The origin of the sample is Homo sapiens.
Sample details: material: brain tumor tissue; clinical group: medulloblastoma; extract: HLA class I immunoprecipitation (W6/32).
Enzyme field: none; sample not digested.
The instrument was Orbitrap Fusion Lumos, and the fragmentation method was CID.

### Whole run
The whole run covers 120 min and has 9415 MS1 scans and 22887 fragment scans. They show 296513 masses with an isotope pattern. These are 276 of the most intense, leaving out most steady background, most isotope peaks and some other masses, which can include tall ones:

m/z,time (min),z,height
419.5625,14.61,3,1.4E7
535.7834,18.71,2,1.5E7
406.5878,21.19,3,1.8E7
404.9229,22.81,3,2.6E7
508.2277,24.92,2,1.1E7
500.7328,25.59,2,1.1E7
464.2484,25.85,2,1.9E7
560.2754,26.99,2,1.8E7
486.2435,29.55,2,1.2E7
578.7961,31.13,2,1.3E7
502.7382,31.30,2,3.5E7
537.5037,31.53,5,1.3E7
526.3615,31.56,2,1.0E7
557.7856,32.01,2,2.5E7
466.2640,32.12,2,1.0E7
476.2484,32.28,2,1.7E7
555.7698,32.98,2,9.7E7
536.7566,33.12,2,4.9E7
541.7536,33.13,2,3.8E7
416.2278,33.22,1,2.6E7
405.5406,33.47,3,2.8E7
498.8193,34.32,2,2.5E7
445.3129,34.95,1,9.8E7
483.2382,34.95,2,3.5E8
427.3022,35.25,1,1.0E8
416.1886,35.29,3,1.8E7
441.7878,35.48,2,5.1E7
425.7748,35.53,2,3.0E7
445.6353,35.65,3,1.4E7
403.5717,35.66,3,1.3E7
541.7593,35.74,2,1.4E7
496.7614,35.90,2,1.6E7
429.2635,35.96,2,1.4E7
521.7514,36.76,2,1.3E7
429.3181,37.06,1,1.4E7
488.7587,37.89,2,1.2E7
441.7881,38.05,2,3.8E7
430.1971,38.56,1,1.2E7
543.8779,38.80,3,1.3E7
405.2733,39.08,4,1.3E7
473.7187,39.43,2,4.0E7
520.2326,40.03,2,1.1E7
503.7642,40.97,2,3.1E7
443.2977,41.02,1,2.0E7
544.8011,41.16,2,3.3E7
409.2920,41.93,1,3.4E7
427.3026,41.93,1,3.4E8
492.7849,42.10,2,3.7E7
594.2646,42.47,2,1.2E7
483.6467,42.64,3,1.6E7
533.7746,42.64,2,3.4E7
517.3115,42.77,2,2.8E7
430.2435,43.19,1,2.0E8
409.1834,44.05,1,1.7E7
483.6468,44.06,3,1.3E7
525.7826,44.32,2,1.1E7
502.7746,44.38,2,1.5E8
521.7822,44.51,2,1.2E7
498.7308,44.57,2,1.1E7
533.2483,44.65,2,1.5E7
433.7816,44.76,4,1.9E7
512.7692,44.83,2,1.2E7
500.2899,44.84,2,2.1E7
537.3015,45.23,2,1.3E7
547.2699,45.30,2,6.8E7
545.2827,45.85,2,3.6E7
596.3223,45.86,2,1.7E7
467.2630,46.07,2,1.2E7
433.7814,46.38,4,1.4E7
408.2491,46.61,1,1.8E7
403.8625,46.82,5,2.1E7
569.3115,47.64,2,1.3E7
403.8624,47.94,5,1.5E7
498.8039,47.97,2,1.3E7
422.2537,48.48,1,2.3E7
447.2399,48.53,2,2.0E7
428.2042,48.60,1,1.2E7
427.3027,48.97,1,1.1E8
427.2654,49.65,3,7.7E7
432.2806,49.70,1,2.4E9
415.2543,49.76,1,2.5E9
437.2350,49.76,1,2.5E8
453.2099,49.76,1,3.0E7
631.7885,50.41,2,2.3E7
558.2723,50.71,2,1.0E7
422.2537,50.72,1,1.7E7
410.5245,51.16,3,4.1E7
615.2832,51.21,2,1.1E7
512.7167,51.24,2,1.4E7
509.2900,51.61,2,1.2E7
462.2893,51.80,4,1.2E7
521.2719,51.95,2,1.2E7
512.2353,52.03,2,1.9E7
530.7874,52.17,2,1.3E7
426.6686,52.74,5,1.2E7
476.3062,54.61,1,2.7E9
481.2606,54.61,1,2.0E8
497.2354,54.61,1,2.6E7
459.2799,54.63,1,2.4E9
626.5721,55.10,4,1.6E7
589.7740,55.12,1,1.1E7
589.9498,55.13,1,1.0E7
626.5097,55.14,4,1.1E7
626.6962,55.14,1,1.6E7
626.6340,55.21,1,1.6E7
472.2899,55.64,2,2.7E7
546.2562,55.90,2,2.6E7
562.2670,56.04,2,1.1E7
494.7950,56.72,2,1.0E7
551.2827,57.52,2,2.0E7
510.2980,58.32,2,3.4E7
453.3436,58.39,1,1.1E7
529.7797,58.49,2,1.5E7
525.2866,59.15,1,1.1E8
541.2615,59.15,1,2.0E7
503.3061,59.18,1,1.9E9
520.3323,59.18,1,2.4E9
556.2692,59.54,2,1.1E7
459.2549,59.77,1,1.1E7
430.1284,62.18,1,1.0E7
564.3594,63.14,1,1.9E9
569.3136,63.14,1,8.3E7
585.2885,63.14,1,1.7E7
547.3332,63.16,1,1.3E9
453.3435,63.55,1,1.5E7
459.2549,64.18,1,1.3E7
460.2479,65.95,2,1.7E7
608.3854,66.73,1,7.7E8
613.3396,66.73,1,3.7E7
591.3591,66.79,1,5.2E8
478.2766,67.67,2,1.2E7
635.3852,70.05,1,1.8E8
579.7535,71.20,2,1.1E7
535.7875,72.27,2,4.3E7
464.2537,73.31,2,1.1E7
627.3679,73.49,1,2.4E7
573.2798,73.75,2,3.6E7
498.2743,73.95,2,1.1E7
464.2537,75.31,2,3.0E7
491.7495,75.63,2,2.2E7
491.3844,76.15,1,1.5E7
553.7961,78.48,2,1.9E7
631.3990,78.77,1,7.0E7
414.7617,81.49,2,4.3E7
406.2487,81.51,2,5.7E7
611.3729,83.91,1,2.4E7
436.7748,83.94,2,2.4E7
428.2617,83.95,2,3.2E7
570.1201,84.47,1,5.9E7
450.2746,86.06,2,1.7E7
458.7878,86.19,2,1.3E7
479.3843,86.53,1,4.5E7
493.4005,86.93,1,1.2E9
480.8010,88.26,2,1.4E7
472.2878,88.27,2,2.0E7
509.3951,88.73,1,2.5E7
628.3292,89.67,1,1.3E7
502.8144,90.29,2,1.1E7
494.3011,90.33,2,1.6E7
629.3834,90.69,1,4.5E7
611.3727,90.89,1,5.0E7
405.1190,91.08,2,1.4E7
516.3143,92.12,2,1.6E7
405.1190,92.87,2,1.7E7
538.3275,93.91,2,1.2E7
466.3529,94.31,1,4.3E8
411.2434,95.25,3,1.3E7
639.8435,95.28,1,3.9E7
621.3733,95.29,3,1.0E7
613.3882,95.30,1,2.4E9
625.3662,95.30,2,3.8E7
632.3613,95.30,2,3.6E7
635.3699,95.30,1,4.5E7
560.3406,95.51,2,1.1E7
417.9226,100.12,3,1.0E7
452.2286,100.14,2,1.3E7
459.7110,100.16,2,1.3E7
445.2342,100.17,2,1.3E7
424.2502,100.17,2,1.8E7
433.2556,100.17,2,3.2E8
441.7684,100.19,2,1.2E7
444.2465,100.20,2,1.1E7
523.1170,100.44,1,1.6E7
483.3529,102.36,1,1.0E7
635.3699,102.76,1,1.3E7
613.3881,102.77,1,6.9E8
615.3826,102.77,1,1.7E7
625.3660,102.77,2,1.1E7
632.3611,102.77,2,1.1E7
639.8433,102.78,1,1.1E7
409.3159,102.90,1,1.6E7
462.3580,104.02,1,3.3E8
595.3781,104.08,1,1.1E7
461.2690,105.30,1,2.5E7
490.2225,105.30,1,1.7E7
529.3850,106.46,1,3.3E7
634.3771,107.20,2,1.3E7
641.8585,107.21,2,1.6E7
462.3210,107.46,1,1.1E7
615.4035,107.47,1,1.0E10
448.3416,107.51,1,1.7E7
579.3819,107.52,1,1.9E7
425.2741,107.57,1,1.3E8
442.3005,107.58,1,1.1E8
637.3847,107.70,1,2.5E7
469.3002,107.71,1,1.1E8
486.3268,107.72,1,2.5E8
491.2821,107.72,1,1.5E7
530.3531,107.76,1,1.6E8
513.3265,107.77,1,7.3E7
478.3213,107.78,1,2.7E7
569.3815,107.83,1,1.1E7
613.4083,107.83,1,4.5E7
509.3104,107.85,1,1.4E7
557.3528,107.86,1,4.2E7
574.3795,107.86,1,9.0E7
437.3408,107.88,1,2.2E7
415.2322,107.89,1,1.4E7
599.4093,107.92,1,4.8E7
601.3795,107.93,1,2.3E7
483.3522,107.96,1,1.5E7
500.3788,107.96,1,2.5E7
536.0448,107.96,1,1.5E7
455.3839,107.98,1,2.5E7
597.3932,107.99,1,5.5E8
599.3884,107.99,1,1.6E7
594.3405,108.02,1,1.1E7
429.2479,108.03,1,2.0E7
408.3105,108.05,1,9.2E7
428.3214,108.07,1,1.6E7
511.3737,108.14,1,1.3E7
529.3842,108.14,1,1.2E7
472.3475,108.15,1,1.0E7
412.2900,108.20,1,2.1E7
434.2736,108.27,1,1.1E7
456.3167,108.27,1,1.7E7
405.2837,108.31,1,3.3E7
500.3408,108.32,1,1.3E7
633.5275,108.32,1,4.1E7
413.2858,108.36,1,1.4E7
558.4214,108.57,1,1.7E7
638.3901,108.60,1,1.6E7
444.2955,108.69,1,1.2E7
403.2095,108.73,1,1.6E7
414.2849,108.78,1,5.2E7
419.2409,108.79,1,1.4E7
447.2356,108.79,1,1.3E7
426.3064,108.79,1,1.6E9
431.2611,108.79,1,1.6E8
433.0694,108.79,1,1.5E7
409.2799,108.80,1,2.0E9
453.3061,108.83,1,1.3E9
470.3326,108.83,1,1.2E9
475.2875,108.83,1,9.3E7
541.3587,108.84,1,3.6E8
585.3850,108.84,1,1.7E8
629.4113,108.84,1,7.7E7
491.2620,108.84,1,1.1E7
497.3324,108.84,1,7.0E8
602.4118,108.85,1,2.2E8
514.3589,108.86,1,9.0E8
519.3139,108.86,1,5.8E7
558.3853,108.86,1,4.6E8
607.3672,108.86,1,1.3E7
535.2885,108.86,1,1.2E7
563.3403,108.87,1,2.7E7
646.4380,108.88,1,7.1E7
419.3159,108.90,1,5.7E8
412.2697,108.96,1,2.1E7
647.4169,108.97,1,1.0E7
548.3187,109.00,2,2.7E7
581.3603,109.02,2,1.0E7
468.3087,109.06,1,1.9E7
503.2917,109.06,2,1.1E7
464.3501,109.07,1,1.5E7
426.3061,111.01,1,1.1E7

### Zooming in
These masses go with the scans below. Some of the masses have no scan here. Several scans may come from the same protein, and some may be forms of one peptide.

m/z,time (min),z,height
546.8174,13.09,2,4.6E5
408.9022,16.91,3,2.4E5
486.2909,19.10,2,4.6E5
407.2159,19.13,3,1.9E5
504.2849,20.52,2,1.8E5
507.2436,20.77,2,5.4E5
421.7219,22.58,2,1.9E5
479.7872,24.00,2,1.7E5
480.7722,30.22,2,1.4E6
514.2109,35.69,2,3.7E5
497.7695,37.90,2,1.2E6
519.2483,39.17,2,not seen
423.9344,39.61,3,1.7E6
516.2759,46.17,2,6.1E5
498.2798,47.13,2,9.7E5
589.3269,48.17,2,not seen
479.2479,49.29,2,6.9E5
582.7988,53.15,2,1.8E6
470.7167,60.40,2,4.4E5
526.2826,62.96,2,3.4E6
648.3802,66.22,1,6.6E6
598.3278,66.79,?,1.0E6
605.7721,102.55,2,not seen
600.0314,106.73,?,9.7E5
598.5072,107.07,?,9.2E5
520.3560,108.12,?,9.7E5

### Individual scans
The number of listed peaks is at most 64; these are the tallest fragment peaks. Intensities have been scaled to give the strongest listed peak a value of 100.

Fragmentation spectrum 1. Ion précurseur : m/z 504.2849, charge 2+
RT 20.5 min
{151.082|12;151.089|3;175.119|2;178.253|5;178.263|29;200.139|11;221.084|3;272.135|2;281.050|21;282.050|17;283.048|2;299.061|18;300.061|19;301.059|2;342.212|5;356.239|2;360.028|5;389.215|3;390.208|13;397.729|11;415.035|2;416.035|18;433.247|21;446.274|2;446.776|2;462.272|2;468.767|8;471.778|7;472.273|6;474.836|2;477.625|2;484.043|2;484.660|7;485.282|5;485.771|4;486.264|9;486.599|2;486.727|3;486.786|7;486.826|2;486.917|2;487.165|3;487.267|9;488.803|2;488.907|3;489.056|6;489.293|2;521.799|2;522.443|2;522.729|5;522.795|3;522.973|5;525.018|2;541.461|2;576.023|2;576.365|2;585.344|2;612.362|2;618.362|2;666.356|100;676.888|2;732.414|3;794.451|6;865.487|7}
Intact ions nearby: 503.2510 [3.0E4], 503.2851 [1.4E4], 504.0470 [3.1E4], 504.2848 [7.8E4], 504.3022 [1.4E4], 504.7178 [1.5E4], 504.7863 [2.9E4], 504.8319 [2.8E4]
Rank 1: AAAKYLTNR (secure)
Labelled peaks: 175.119: y1, 390.208: y3, 666.356: y5, 794.451: y6, 397.729: y6++, 865.487: y7, 433.247: y7++, 468.767: y8++, 342.212: b4, 618.362: b6, 272.135: y2-NH3, 485.282: y4-H2O, 486.264: y4-NH3, 389.215: y6-NH3++, 487.267: b5-H2O, 200.139: internal-AK

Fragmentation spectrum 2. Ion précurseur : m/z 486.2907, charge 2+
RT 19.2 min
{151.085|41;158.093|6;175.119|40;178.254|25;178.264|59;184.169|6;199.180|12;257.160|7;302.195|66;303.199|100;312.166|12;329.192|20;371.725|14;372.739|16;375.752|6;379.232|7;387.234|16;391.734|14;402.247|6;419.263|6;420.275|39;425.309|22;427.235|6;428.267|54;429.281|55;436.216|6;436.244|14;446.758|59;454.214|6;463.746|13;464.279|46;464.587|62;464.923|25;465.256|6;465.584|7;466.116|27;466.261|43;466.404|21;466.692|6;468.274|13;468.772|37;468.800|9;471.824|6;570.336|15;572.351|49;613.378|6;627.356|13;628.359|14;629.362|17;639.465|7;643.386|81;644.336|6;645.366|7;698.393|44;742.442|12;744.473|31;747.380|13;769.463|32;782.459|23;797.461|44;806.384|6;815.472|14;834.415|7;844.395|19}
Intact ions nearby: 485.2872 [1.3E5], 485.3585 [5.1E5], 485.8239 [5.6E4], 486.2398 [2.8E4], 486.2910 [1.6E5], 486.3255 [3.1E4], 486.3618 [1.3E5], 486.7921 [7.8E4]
Rank 1: ATRAGLQVR (secure)
Labelled peaks: 175.119: y1, 402.247: y3, 572.351: y5, 643.386: y6, 329.192: b3, 570.336: b6, 698.393: b7, 797.461: b8, 158.093: y1-NH3, 257.160: y2-NH3, 782.459: y7-NH3, 391.734: y7-NH3++, 312.166: b3-NH3, 769.463: a8

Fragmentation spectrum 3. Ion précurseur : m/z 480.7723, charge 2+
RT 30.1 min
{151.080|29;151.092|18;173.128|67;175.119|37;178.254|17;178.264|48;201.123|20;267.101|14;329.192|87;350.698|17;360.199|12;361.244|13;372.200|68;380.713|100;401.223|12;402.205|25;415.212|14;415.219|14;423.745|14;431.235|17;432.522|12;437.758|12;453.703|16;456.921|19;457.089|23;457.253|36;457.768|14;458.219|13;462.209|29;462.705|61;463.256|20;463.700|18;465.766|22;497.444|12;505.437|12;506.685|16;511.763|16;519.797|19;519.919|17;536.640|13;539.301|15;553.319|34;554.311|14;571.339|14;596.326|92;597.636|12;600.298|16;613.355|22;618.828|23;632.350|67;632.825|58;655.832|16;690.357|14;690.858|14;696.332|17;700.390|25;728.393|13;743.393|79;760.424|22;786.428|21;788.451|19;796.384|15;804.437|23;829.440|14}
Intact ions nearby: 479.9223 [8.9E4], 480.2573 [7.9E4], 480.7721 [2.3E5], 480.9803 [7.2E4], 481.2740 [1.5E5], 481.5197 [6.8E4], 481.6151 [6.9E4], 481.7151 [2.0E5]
Rank 1: TAAQEVKTL (uncertain) / SIQVDGKTI (outside chance)
More than one sequence is compatible with the scan.
Labelled peaks for the first candidate: 361.244: y3, 788.451: y7, 600.298: b6, 728.393: b7, 829.440: b8, 571.339: y5-H2O, 700.390: y6-NH3, 350.698: y6-NH3++

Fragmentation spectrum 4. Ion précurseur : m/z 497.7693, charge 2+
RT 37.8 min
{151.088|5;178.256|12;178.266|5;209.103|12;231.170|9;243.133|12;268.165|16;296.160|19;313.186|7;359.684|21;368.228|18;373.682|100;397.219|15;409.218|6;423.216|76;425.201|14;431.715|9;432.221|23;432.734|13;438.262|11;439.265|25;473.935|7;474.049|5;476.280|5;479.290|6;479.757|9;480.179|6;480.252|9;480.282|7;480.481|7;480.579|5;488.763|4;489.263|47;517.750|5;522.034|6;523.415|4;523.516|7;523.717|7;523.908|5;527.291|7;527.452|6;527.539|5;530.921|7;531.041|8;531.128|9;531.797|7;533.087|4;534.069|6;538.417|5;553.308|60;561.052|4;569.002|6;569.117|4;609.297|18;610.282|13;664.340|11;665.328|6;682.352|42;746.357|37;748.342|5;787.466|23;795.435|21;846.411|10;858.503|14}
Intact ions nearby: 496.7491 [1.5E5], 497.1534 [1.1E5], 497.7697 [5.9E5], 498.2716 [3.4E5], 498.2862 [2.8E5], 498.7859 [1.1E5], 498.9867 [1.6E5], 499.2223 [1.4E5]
Rank 1: QAIENAHVL (secure)
Labelled peaks: 231.170: y2, 368.228: y3, 439.265: y4, 553.308: y5, 682.352: y6, 795.435: y7, 313.186: b3, 432.221: b8++, 664.340: y6-H2O, 665.328: y6-NH3, 296.160: b3-NH3, 425.201: b4-NH3, 609.297: b6-H2O, 610.282: b6-NH3, 746.357: b7-H2O, 373.682: b7-H2O++, 846.411: b8-NH3, 423.216: b8-H2O++, 488.763: prec-H2O++, 209.103: internal-AH, 243.133: internal-IE

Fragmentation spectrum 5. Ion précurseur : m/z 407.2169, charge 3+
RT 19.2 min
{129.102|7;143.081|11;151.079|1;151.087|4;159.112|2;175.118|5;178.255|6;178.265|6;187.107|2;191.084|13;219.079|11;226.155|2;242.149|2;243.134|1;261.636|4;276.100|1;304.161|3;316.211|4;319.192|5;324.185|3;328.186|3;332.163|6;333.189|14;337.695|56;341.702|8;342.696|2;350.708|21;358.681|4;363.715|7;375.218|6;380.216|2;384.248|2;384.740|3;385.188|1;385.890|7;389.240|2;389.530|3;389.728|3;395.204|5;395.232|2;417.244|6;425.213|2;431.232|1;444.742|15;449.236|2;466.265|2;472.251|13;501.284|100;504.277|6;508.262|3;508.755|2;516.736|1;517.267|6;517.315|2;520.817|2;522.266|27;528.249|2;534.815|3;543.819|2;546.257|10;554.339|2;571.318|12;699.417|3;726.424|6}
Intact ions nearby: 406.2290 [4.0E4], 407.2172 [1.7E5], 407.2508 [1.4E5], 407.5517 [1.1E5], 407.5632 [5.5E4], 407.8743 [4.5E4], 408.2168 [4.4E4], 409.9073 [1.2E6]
Rank 1: SMLVDPKHHR (secure)
Labelled peaks: 175.118: y1, 449.236: y3, 337.695: y5++, 395.204: y6++, 444.742: y7++, 501.284: y8++, 219.079: b2, 332.163: b3, 431.232: b4, 546.257: b5, 528.249: b5-H2O, 191.084: a2, 226.155: internal-PK, 328.186: internal-LVD

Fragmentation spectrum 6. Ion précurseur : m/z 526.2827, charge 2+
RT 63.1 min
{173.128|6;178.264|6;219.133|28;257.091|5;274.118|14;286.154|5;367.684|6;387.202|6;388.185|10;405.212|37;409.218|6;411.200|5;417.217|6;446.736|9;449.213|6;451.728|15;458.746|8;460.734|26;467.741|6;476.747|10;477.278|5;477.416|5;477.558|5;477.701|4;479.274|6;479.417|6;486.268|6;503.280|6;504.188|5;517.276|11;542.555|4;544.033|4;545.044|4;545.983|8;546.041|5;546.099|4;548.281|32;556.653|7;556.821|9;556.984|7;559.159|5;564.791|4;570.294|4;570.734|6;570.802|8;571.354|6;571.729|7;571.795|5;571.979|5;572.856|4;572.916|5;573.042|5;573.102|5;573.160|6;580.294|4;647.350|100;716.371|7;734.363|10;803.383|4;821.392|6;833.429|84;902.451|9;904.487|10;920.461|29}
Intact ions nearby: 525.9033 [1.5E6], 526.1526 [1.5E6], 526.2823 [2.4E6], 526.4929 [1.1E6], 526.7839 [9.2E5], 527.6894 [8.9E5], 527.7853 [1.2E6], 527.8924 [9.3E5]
Rank 1: VPDHVVWSL (secure)
Labelled peaks: 219.133: y2, 405.212: y3, 476.747: y8++, 449.213: b4, 548.281: b5, 647.350: b6, 833.429: b7, 417.217: b7++, 920.461: b8, 460.734: b8++, 387.202: y3-H2O, 486.268: y4-H2O, 467.741: y8-H2O++, 902.451: b8-H2O, 451.728: b8-H2O++, 517.276: prec-H2O++, 274.118: internal-WS, 286.154: internal-VW, 734.363: internal-PDHVVW

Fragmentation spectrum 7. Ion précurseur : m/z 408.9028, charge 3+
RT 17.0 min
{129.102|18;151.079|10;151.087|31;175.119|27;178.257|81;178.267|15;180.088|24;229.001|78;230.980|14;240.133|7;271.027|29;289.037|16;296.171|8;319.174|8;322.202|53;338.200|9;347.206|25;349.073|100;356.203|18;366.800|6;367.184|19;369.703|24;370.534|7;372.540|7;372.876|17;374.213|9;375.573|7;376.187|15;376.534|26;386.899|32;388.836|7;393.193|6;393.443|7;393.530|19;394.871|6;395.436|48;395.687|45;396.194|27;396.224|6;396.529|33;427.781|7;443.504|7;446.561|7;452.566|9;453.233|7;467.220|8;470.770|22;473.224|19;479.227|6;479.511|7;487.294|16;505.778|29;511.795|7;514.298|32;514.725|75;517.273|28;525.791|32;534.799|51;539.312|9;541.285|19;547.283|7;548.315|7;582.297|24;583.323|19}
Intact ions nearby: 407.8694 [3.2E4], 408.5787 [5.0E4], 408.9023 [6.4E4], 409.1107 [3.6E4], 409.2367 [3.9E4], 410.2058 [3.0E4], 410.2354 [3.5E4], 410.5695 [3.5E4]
Rank 1: RQAPERLAQR (secure)
Labelled peaks: 175.119: y1, 374.213: y3, 487.294: y4, 322.202: y5++, 470.770: y8++, 534.799: y9++, 356.203: b3, 582.297: b5, 369.703: b6++, 525.791: b9++

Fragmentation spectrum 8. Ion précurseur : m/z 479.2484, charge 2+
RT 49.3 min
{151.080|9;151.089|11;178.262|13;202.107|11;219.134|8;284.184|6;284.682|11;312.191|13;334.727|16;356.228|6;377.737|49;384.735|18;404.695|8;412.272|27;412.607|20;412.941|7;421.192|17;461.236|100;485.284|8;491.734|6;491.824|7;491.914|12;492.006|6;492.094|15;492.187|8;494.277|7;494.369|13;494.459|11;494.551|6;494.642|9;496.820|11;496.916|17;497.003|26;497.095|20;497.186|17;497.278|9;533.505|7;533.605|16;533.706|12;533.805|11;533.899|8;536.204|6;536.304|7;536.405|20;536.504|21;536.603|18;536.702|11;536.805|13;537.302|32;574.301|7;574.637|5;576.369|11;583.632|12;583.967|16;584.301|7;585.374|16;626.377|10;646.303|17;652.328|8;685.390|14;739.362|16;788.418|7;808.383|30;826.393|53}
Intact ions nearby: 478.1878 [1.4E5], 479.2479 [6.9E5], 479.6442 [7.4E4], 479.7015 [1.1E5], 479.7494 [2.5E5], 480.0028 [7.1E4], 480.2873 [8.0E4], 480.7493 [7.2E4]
Rank 1: TPLPQDSSL (secure)
Labelled peaks: 219.134: y2, 421.192: y4, 646.303: y6, 312.191: b3, 537.302: b5, 652.328: b6, 739.362: b7, 826.393: b8, 808.383: b8-H2O

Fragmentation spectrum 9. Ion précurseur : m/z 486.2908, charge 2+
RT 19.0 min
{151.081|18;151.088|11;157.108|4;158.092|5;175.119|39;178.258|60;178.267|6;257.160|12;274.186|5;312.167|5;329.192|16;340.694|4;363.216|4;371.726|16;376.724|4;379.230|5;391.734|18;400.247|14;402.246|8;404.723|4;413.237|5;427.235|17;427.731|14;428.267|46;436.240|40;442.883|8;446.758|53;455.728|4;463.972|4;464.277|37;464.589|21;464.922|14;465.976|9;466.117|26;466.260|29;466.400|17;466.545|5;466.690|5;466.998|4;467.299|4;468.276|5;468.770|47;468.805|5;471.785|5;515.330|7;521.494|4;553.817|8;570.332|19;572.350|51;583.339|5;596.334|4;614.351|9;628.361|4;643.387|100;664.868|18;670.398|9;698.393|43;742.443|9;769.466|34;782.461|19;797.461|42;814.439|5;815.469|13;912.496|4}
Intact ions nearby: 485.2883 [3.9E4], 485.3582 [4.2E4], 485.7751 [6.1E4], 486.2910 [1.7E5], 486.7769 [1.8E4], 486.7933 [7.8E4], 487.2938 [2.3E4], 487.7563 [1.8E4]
The same precursor as scan 2 and at about the same time. The peaks in common include scan 2's b3, b6, b7, b8, y1, y3, y5 and y6.
Rank 1: ATRAGLQVR (secure)
Labelled peaks: 175.119: y1, 274.186: y2, 402.246: y3, 515.330: y4, 572.350: y5, 643.387: y6, 400.247: y7++, 329.192: b3, 570.332: b6, 698.393: b7, 797.461: b8, 157.108: y1-H2O, 158.092: y1-NH3, 257.160: y2-NH3, 782.461: y7-NH3, 391.734: y7-NH3++, 312.167: b3-NH3, 340.694: b7-H2O++, 670.398: a7, 769.466: a8

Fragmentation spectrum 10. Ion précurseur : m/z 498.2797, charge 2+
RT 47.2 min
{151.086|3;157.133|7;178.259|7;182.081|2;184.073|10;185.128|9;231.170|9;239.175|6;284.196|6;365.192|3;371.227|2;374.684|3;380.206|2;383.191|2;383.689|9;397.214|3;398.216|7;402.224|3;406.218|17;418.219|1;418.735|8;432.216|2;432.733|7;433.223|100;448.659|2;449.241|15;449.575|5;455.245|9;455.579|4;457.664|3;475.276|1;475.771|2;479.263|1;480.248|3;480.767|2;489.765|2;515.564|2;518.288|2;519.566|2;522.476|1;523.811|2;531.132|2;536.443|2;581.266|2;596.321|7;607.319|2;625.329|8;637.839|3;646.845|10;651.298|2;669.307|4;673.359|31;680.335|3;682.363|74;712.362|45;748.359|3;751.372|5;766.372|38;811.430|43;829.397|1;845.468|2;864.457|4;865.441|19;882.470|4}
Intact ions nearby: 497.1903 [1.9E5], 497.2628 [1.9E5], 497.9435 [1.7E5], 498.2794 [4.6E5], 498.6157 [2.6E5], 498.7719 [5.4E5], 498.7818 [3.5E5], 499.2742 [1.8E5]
Rank 1: LAVSENHIL (secure)
Labelled peaks: 625.329: y5, 712.362: y6, 811.430: y7, 406.218: y7++, 882.470: y8, 185.128: b2, 284.196: b3, 371.227: b4, 751.372: b7, 864.457: b8, 432.733: b8++, 479.263: y4-NH3, 607.319: y5-H2O, 397.214: y7-H2O++, 865.441: y8-NH3, 433.223: y8-NH3++, 157.133: a2, 489.765: prec-NH3++, 365.192: internal-NHI

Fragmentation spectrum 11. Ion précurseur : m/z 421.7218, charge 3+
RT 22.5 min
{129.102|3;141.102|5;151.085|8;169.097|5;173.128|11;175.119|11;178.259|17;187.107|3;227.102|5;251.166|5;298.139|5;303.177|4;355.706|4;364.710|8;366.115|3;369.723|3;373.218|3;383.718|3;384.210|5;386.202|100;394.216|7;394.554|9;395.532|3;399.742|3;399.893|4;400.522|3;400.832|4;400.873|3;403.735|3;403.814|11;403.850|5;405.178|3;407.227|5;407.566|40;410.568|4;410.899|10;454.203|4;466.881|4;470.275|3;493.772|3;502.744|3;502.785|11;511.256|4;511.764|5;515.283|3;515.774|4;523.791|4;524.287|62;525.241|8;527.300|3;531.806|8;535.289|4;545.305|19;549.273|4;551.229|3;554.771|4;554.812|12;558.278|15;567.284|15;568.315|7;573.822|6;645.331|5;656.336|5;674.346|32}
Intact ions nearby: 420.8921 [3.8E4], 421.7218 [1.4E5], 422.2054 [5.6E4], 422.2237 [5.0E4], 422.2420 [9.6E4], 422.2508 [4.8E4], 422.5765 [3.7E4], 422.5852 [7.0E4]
Rank 1: no reliable match

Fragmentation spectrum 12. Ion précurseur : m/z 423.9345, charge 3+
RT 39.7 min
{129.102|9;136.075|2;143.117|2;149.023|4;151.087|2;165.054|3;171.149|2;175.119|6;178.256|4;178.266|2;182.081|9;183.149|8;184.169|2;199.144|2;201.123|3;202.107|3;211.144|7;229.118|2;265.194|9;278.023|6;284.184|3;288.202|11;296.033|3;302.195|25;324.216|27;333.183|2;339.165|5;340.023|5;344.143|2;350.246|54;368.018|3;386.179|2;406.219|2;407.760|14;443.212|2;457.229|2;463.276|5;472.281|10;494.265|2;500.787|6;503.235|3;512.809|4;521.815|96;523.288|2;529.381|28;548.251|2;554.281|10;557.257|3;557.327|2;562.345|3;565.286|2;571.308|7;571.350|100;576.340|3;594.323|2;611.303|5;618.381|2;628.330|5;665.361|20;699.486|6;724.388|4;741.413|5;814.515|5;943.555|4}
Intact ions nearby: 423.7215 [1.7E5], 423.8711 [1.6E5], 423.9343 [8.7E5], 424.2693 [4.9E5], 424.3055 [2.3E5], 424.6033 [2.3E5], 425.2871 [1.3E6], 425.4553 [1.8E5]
Rank 1: KVVEDGILKLR (secure)
Labelled peaks: 175.119: y1, 288.202: y2, 529.381: y4, 265.194: y4++, 699.486: y6, 350.246: y6++, 814.515: y7, 407.760: y7++, 943.555: y8, 472.281: y8++, 521.815: y9++, 571.350: y10++, 571.308: b5, 628.330: b6, 741.413: b7, 463.276: y8-H2O++, 512.809: y9-H2O++, 562.345: y10-H2O++, 211.144: b2-NH3, 554.281: b5-NH3, 611.303: b6-NH3, 724.388: b7-NH3, 171.149: internal-VV-CO, 199.144: internal-VV, 201.123: internal-VE-CO, 229.118: internal-VE, 344.143: internal-VED, 443.212: internal-VVED

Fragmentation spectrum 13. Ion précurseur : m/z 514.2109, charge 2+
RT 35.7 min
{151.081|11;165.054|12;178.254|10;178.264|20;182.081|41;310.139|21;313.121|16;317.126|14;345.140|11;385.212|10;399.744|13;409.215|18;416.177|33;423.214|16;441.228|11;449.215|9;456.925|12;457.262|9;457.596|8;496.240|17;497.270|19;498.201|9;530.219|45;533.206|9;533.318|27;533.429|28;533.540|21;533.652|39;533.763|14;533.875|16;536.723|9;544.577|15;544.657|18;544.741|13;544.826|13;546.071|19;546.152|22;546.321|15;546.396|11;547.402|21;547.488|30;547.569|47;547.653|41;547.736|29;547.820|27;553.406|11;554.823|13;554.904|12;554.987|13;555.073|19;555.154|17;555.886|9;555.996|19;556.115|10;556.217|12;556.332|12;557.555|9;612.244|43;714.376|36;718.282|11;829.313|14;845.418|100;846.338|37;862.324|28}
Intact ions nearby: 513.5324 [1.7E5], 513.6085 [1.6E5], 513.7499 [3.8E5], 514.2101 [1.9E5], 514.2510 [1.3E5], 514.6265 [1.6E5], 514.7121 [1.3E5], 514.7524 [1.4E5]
Rank 1: ASDAANGMQY (secure)
Labelled peaks: 182.081: y1, 310.139: y2, 498.201: y4, 612.244: y5, 345.140: b4, 416.177: b5, 530.219: b6, 718.282: b8, 846.338: b9, 829.313: b9-NH3, 317.126: internal-GMQ

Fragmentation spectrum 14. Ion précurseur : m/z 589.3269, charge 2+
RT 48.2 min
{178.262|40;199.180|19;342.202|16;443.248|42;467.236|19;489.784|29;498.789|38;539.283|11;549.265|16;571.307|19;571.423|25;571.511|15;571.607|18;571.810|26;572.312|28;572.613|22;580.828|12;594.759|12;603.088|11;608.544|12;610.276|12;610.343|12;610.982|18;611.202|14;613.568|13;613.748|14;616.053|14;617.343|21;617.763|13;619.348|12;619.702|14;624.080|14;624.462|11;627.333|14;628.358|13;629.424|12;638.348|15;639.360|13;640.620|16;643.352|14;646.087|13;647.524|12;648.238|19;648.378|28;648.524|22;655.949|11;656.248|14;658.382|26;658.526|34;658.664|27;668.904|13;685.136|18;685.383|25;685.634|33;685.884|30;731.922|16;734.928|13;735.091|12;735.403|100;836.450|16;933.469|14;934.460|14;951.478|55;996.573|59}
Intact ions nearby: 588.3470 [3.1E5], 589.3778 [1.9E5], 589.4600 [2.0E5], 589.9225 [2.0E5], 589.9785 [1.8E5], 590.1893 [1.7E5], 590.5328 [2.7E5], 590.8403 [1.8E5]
Rank 1: LLDTPVKTQY (secure)
Labelled peaks: 539.283: y4, 638.348: y5, 735.403: y6, 836.450: y7, 951.478: y8, 342.202: b3, 443.248: b4, 996.573: b9, 498.789: b9++, 933.469: y8-H2O, 467.236: y8-H2O++, 489.784: b9-H2O++, 199.180: a2

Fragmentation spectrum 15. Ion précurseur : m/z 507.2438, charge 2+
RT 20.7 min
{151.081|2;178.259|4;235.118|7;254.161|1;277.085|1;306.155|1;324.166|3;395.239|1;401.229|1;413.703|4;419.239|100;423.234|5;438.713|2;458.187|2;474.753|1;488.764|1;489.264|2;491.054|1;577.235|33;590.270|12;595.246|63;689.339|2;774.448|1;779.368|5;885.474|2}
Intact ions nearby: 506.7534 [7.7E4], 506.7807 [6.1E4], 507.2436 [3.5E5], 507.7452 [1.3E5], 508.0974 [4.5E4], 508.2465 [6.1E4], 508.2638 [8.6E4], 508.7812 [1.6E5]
Rank 1: HPASSDPRF (secure)
Labelled peaks: 419.239: y3, 779.368: y7, 438.713: y8++, 235.118: b2, 306.155: b3, 595.246: b6, 401.229: y3-H2O, 577.235: b6-H2O, 254.161: internal-PR, 458.187: internal-PASSD

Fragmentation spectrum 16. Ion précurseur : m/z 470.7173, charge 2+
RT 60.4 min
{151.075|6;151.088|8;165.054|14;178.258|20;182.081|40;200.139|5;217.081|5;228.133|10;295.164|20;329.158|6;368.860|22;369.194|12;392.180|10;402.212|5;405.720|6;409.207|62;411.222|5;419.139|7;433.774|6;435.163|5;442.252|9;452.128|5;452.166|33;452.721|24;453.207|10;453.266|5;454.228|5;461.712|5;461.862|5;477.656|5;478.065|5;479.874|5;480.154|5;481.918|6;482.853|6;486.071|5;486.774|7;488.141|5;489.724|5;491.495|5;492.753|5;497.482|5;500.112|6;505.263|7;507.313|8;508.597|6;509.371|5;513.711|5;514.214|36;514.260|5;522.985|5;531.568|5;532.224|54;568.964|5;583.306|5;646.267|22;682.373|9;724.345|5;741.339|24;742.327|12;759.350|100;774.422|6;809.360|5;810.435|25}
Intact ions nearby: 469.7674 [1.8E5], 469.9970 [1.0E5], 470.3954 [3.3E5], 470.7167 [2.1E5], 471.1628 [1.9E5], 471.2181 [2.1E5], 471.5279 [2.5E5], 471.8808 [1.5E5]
Rank 1: DTDSINLY (secure)
Labelled peaks: 182.081: y1, 295.164: y2, 409.207: y3, 724.345: y6, 217.081: b2, 419.139: b4, 532.224: b5, 646.267: b6, 759.350: b7, 392.180: y3-NH3, 505.263: y4-NH3, 514.214: b5-H2O, 741.339: b7-H2O, 742.327: b7-NH3, 461.712: prec-H2O++, 200.139: internal-IN-CO, 228.133: internal-IN

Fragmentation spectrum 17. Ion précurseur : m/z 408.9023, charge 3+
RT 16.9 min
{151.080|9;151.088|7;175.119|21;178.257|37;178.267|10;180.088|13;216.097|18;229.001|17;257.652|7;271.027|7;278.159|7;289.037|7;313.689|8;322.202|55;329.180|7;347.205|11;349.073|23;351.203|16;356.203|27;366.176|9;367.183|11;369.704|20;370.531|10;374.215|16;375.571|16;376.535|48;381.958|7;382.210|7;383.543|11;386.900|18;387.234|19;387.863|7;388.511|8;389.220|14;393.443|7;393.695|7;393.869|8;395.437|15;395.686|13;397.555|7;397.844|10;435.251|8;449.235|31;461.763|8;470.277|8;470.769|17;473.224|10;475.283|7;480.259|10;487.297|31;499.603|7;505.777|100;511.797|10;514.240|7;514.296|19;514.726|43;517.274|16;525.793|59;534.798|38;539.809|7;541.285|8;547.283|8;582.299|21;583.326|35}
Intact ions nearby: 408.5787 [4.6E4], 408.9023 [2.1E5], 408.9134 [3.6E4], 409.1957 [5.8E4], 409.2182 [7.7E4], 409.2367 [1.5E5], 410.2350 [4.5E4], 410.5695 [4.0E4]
Same precursor as scan 7 and at about the same time. Recurring here: that scan's b6++, b9++, y1, y3, y4, y5++, y8++ and y9++.
Rank 1: RQAPERLAQR (secure)
Labelled peaks: 175.119: y1, 374.215: y3, 487.297: y4, 322.202: y5++, 435.251: y7++, 470.769: y8++, 534.798: y9++, 356.203: b3, 582.299: b5, 369.704: b6++, 461.763: b8++, 525.793: b9++, 313.689: y5-NH3++

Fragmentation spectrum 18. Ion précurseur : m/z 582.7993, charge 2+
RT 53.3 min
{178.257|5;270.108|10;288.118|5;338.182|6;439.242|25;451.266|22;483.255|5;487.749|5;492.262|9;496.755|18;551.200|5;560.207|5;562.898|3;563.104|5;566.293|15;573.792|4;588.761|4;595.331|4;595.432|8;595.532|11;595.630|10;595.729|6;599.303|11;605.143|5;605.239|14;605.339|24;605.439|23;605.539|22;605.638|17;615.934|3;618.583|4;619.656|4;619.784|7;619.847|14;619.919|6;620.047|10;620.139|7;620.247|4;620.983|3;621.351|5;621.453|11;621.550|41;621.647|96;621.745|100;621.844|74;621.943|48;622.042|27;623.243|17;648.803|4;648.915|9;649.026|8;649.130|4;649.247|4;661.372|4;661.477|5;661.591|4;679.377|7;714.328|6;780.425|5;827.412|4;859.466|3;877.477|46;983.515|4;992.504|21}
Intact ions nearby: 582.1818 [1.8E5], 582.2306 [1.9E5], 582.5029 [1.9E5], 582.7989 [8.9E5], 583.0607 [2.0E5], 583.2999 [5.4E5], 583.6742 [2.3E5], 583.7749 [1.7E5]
Rank 1: ATDPTIDLRY (secure)
Labelled peaks: 338.182: y2, 451.266: y3, 566.293: y4, 679.377: y5, 780.425: y6, 877.477: y7, 439.242: y7++, 992.504: y8, 496.755: y8++, 288.118: b3, 599.303: b6, 714.328: b7, 827.412: b8, 983.515: b9, 492.262: b9++, 661.372: y5-H2O, 859.466: y7-H2O, 487.749: y8-H2O++, 270.108: b3-H2O, 483.255: b9-H2O++, 573.792: prec-H2O++

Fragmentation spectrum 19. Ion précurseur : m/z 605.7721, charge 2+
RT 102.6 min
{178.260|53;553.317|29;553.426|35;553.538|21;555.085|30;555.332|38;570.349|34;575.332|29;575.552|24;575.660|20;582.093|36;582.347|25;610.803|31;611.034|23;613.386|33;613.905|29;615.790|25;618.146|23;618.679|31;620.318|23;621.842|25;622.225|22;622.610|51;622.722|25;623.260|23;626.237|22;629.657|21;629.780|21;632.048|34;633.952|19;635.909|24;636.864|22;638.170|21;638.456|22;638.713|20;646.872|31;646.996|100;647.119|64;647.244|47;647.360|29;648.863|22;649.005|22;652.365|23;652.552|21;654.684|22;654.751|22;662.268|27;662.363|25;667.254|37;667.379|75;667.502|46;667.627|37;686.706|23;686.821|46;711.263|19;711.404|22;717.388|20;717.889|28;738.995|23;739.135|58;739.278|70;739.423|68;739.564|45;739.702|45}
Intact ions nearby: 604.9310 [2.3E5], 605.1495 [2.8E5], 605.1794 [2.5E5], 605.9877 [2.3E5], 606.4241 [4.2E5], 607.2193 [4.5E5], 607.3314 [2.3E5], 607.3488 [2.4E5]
Rank 1: unknown

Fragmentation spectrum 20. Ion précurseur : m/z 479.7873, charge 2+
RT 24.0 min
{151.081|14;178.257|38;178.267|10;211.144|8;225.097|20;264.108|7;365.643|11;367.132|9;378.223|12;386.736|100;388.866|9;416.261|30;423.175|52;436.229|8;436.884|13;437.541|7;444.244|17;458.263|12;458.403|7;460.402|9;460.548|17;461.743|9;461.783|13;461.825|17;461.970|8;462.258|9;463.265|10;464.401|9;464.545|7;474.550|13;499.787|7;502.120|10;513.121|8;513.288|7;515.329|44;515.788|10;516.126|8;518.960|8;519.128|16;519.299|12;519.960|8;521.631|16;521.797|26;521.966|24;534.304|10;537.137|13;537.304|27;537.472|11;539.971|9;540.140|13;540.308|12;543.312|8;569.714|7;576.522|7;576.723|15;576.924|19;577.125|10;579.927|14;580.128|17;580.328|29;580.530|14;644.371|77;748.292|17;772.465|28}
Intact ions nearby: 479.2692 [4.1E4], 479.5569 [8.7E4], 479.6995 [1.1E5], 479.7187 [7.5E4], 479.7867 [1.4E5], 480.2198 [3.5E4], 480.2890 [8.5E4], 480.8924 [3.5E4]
Rank 1: SVKEVLGRA (uncertain) / SVKEVALGR (uncertain)
More than one sequence is compatible with the scan.
Labelled peaks for the first candidate: 416.261: y4, 515.329: y5, 644.371: y6, 772.465: y7, 386.736: y7++, 444.244: b4, 543.312: b5, 378.223: y7-NH3++

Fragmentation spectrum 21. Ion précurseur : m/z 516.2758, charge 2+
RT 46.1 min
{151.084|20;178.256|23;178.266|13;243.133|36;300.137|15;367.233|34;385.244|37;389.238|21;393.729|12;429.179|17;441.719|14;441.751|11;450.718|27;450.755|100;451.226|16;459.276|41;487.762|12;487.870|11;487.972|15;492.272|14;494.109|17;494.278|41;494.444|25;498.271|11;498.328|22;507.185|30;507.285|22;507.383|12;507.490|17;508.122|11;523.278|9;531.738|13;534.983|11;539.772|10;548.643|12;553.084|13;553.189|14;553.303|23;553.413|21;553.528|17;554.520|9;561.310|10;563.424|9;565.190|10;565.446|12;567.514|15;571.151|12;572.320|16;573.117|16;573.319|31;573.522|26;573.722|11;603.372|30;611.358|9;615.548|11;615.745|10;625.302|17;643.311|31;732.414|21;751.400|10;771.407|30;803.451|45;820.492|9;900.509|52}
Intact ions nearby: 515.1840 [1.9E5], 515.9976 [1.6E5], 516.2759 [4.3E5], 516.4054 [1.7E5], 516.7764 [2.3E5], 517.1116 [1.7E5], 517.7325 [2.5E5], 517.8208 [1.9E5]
Rank 1: MPAETIKEL (secure)
Labelled peaks: 389.238: y3, 603.372: y5, 732.414: y6, 803.451: y7, 900.509: y8, 450.755: y8++, 300.137: b3, 429.179: b4, 643.311: b6, 771.407: b7, 243.133: y2-H2O, 441.751: y8-H2O++, 625.302: b6-H2O, 441.719: b8-H2O++

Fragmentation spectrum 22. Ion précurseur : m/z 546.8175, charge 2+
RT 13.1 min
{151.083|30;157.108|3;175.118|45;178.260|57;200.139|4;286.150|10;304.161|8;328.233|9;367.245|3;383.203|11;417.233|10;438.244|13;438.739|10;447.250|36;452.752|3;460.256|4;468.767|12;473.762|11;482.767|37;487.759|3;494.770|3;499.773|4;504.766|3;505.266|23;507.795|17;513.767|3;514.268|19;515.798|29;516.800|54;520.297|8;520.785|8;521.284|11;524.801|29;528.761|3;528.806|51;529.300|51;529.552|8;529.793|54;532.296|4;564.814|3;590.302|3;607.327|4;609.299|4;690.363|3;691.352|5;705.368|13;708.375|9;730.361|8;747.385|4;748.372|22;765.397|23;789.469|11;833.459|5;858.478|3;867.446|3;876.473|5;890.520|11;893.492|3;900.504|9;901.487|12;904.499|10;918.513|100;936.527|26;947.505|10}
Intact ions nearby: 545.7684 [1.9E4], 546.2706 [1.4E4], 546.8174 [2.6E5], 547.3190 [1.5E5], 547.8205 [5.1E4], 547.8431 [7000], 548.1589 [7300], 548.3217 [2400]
Rank 1: KAKGTFRER (secure)
Labelled peaks: 175.118: y1, 304.161: y2, 460.256: y3, 607.327: y4, 708.375: y5, 765.397: y6, 383.203: y6++, 893.492: y7, 447.250: y7++, 482.767: y8++, 200.139: b2, 328.233: b3, 789.469: b7, 918.513: b8, 157.108: y1-H2O, 286.150: y2-H2O, 590.302: y4-NH3, 690.363: y5-H2O, 691.352: y5-NH3, 747.385: y6-H2O, 748.372: y6-NH3, 876.473: y7-NH3, 438.244: y7-H2O++, 438.739: y7-NH3++, 947.505: y8-NH3, 473.762: y8-H2O++, 367.245: b4-H2O, 900.504: b8-H2O, 901.487: b8-NH3, 890.520: a8

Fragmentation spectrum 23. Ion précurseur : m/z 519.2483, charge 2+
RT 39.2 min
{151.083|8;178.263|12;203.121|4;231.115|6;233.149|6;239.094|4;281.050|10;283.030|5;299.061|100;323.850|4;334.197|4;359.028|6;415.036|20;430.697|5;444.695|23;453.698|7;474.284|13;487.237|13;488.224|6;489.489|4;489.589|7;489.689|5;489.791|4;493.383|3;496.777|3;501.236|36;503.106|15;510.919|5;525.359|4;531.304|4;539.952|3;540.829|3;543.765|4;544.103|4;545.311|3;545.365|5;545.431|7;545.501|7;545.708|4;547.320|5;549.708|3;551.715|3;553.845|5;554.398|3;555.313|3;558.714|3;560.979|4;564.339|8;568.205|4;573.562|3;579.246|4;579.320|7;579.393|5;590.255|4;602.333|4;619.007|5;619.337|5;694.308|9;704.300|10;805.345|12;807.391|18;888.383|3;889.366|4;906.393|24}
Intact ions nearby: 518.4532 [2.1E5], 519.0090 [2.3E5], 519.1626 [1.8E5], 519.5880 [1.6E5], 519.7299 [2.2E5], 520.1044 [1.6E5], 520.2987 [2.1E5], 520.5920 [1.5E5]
Rank 1: YPNQSNTTL (probable)
Labelled peaks: 233.149: y2, 334.197: y3, 590.255: b5, 704.300: b6, 805.345: b7, 906.393: b8, 888.383: b8-H2O, 889.366: b8-NH3

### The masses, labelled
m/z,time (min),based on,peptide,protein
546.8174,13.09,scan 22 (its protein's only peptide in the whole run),KAKGTFRER,TCEAL9 (rests on one peptide)
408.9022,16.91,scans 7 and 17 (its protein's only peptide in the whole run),RQAPERLAQR,ADAMTS7 (rests on one peptide)
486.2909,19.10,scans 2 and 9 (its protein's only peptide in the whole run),ATRAGLQVR,RHOC (rests on one peptide)
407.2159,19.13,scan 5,SMLVDPKHHR,HDLBP
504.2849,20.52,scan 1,AAAKYLTNR,IREB2
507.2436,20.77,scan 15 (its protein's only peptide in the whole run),HPASSDPRF,CDKL5 (rests on one peptide)
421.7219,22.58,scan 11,unknown,-
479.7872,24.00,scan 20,SVKEVLGRA (only a guess),-
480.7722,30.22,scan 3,TAAQEVKTL (only a guess),"RCC2, if the peptide is right"
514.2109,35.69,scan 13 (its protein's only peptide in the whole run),ASDAANGMQY,TIE1 (rests on one peptide)
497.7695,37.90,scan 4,QAIENAHVL,IREB2
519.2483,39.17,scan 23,YPNQSNTTL,TET2
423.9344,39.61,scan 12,KVVEDGILKLR,CTNNA1
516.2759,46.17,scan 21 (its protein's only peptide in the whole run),MPAETIKEL,BICC1 (rests on one peptide)
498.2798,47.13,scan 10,LAVSENHIL,CTNNA1
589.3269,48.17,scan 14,LLDTPVKTQY,TET2
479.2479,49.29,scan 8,TPLPQDSSL,PCIF1
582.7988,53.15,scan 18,ATDPTIDLRY,CDH5
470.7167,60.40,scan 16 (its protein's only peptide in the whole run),DTDSINLY,XPO1 (rests on one peptide)
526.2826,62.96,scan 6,VPDHVVWSL,IFITM2 (or a close relative)
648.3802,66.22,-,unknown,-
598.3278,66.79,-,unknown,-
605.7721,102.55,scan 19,unknown,-
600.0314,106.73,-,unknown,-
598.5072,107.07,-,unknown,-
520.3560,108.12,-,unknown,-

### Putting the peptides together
- Scans 1 and 4: 2 peptides of Iron-responsive element-binding protein 2 (IREB2, P48200). These scans cover residues 735-743 and 766-774 of its 963 residues.
- Scans 10 and 12: 2 peptides of Catenin alpha-1 (CTNNA1, P35221). These scans cover residues 155-165 and 512-520 of its 906 residues.
- Scans 14 and 23: 2 peptides of Methylcytosine dioxygenase TET2 (TET2, Q6N021). These scans cover residues 437-445 and 1119-1128 of its 2002 residues.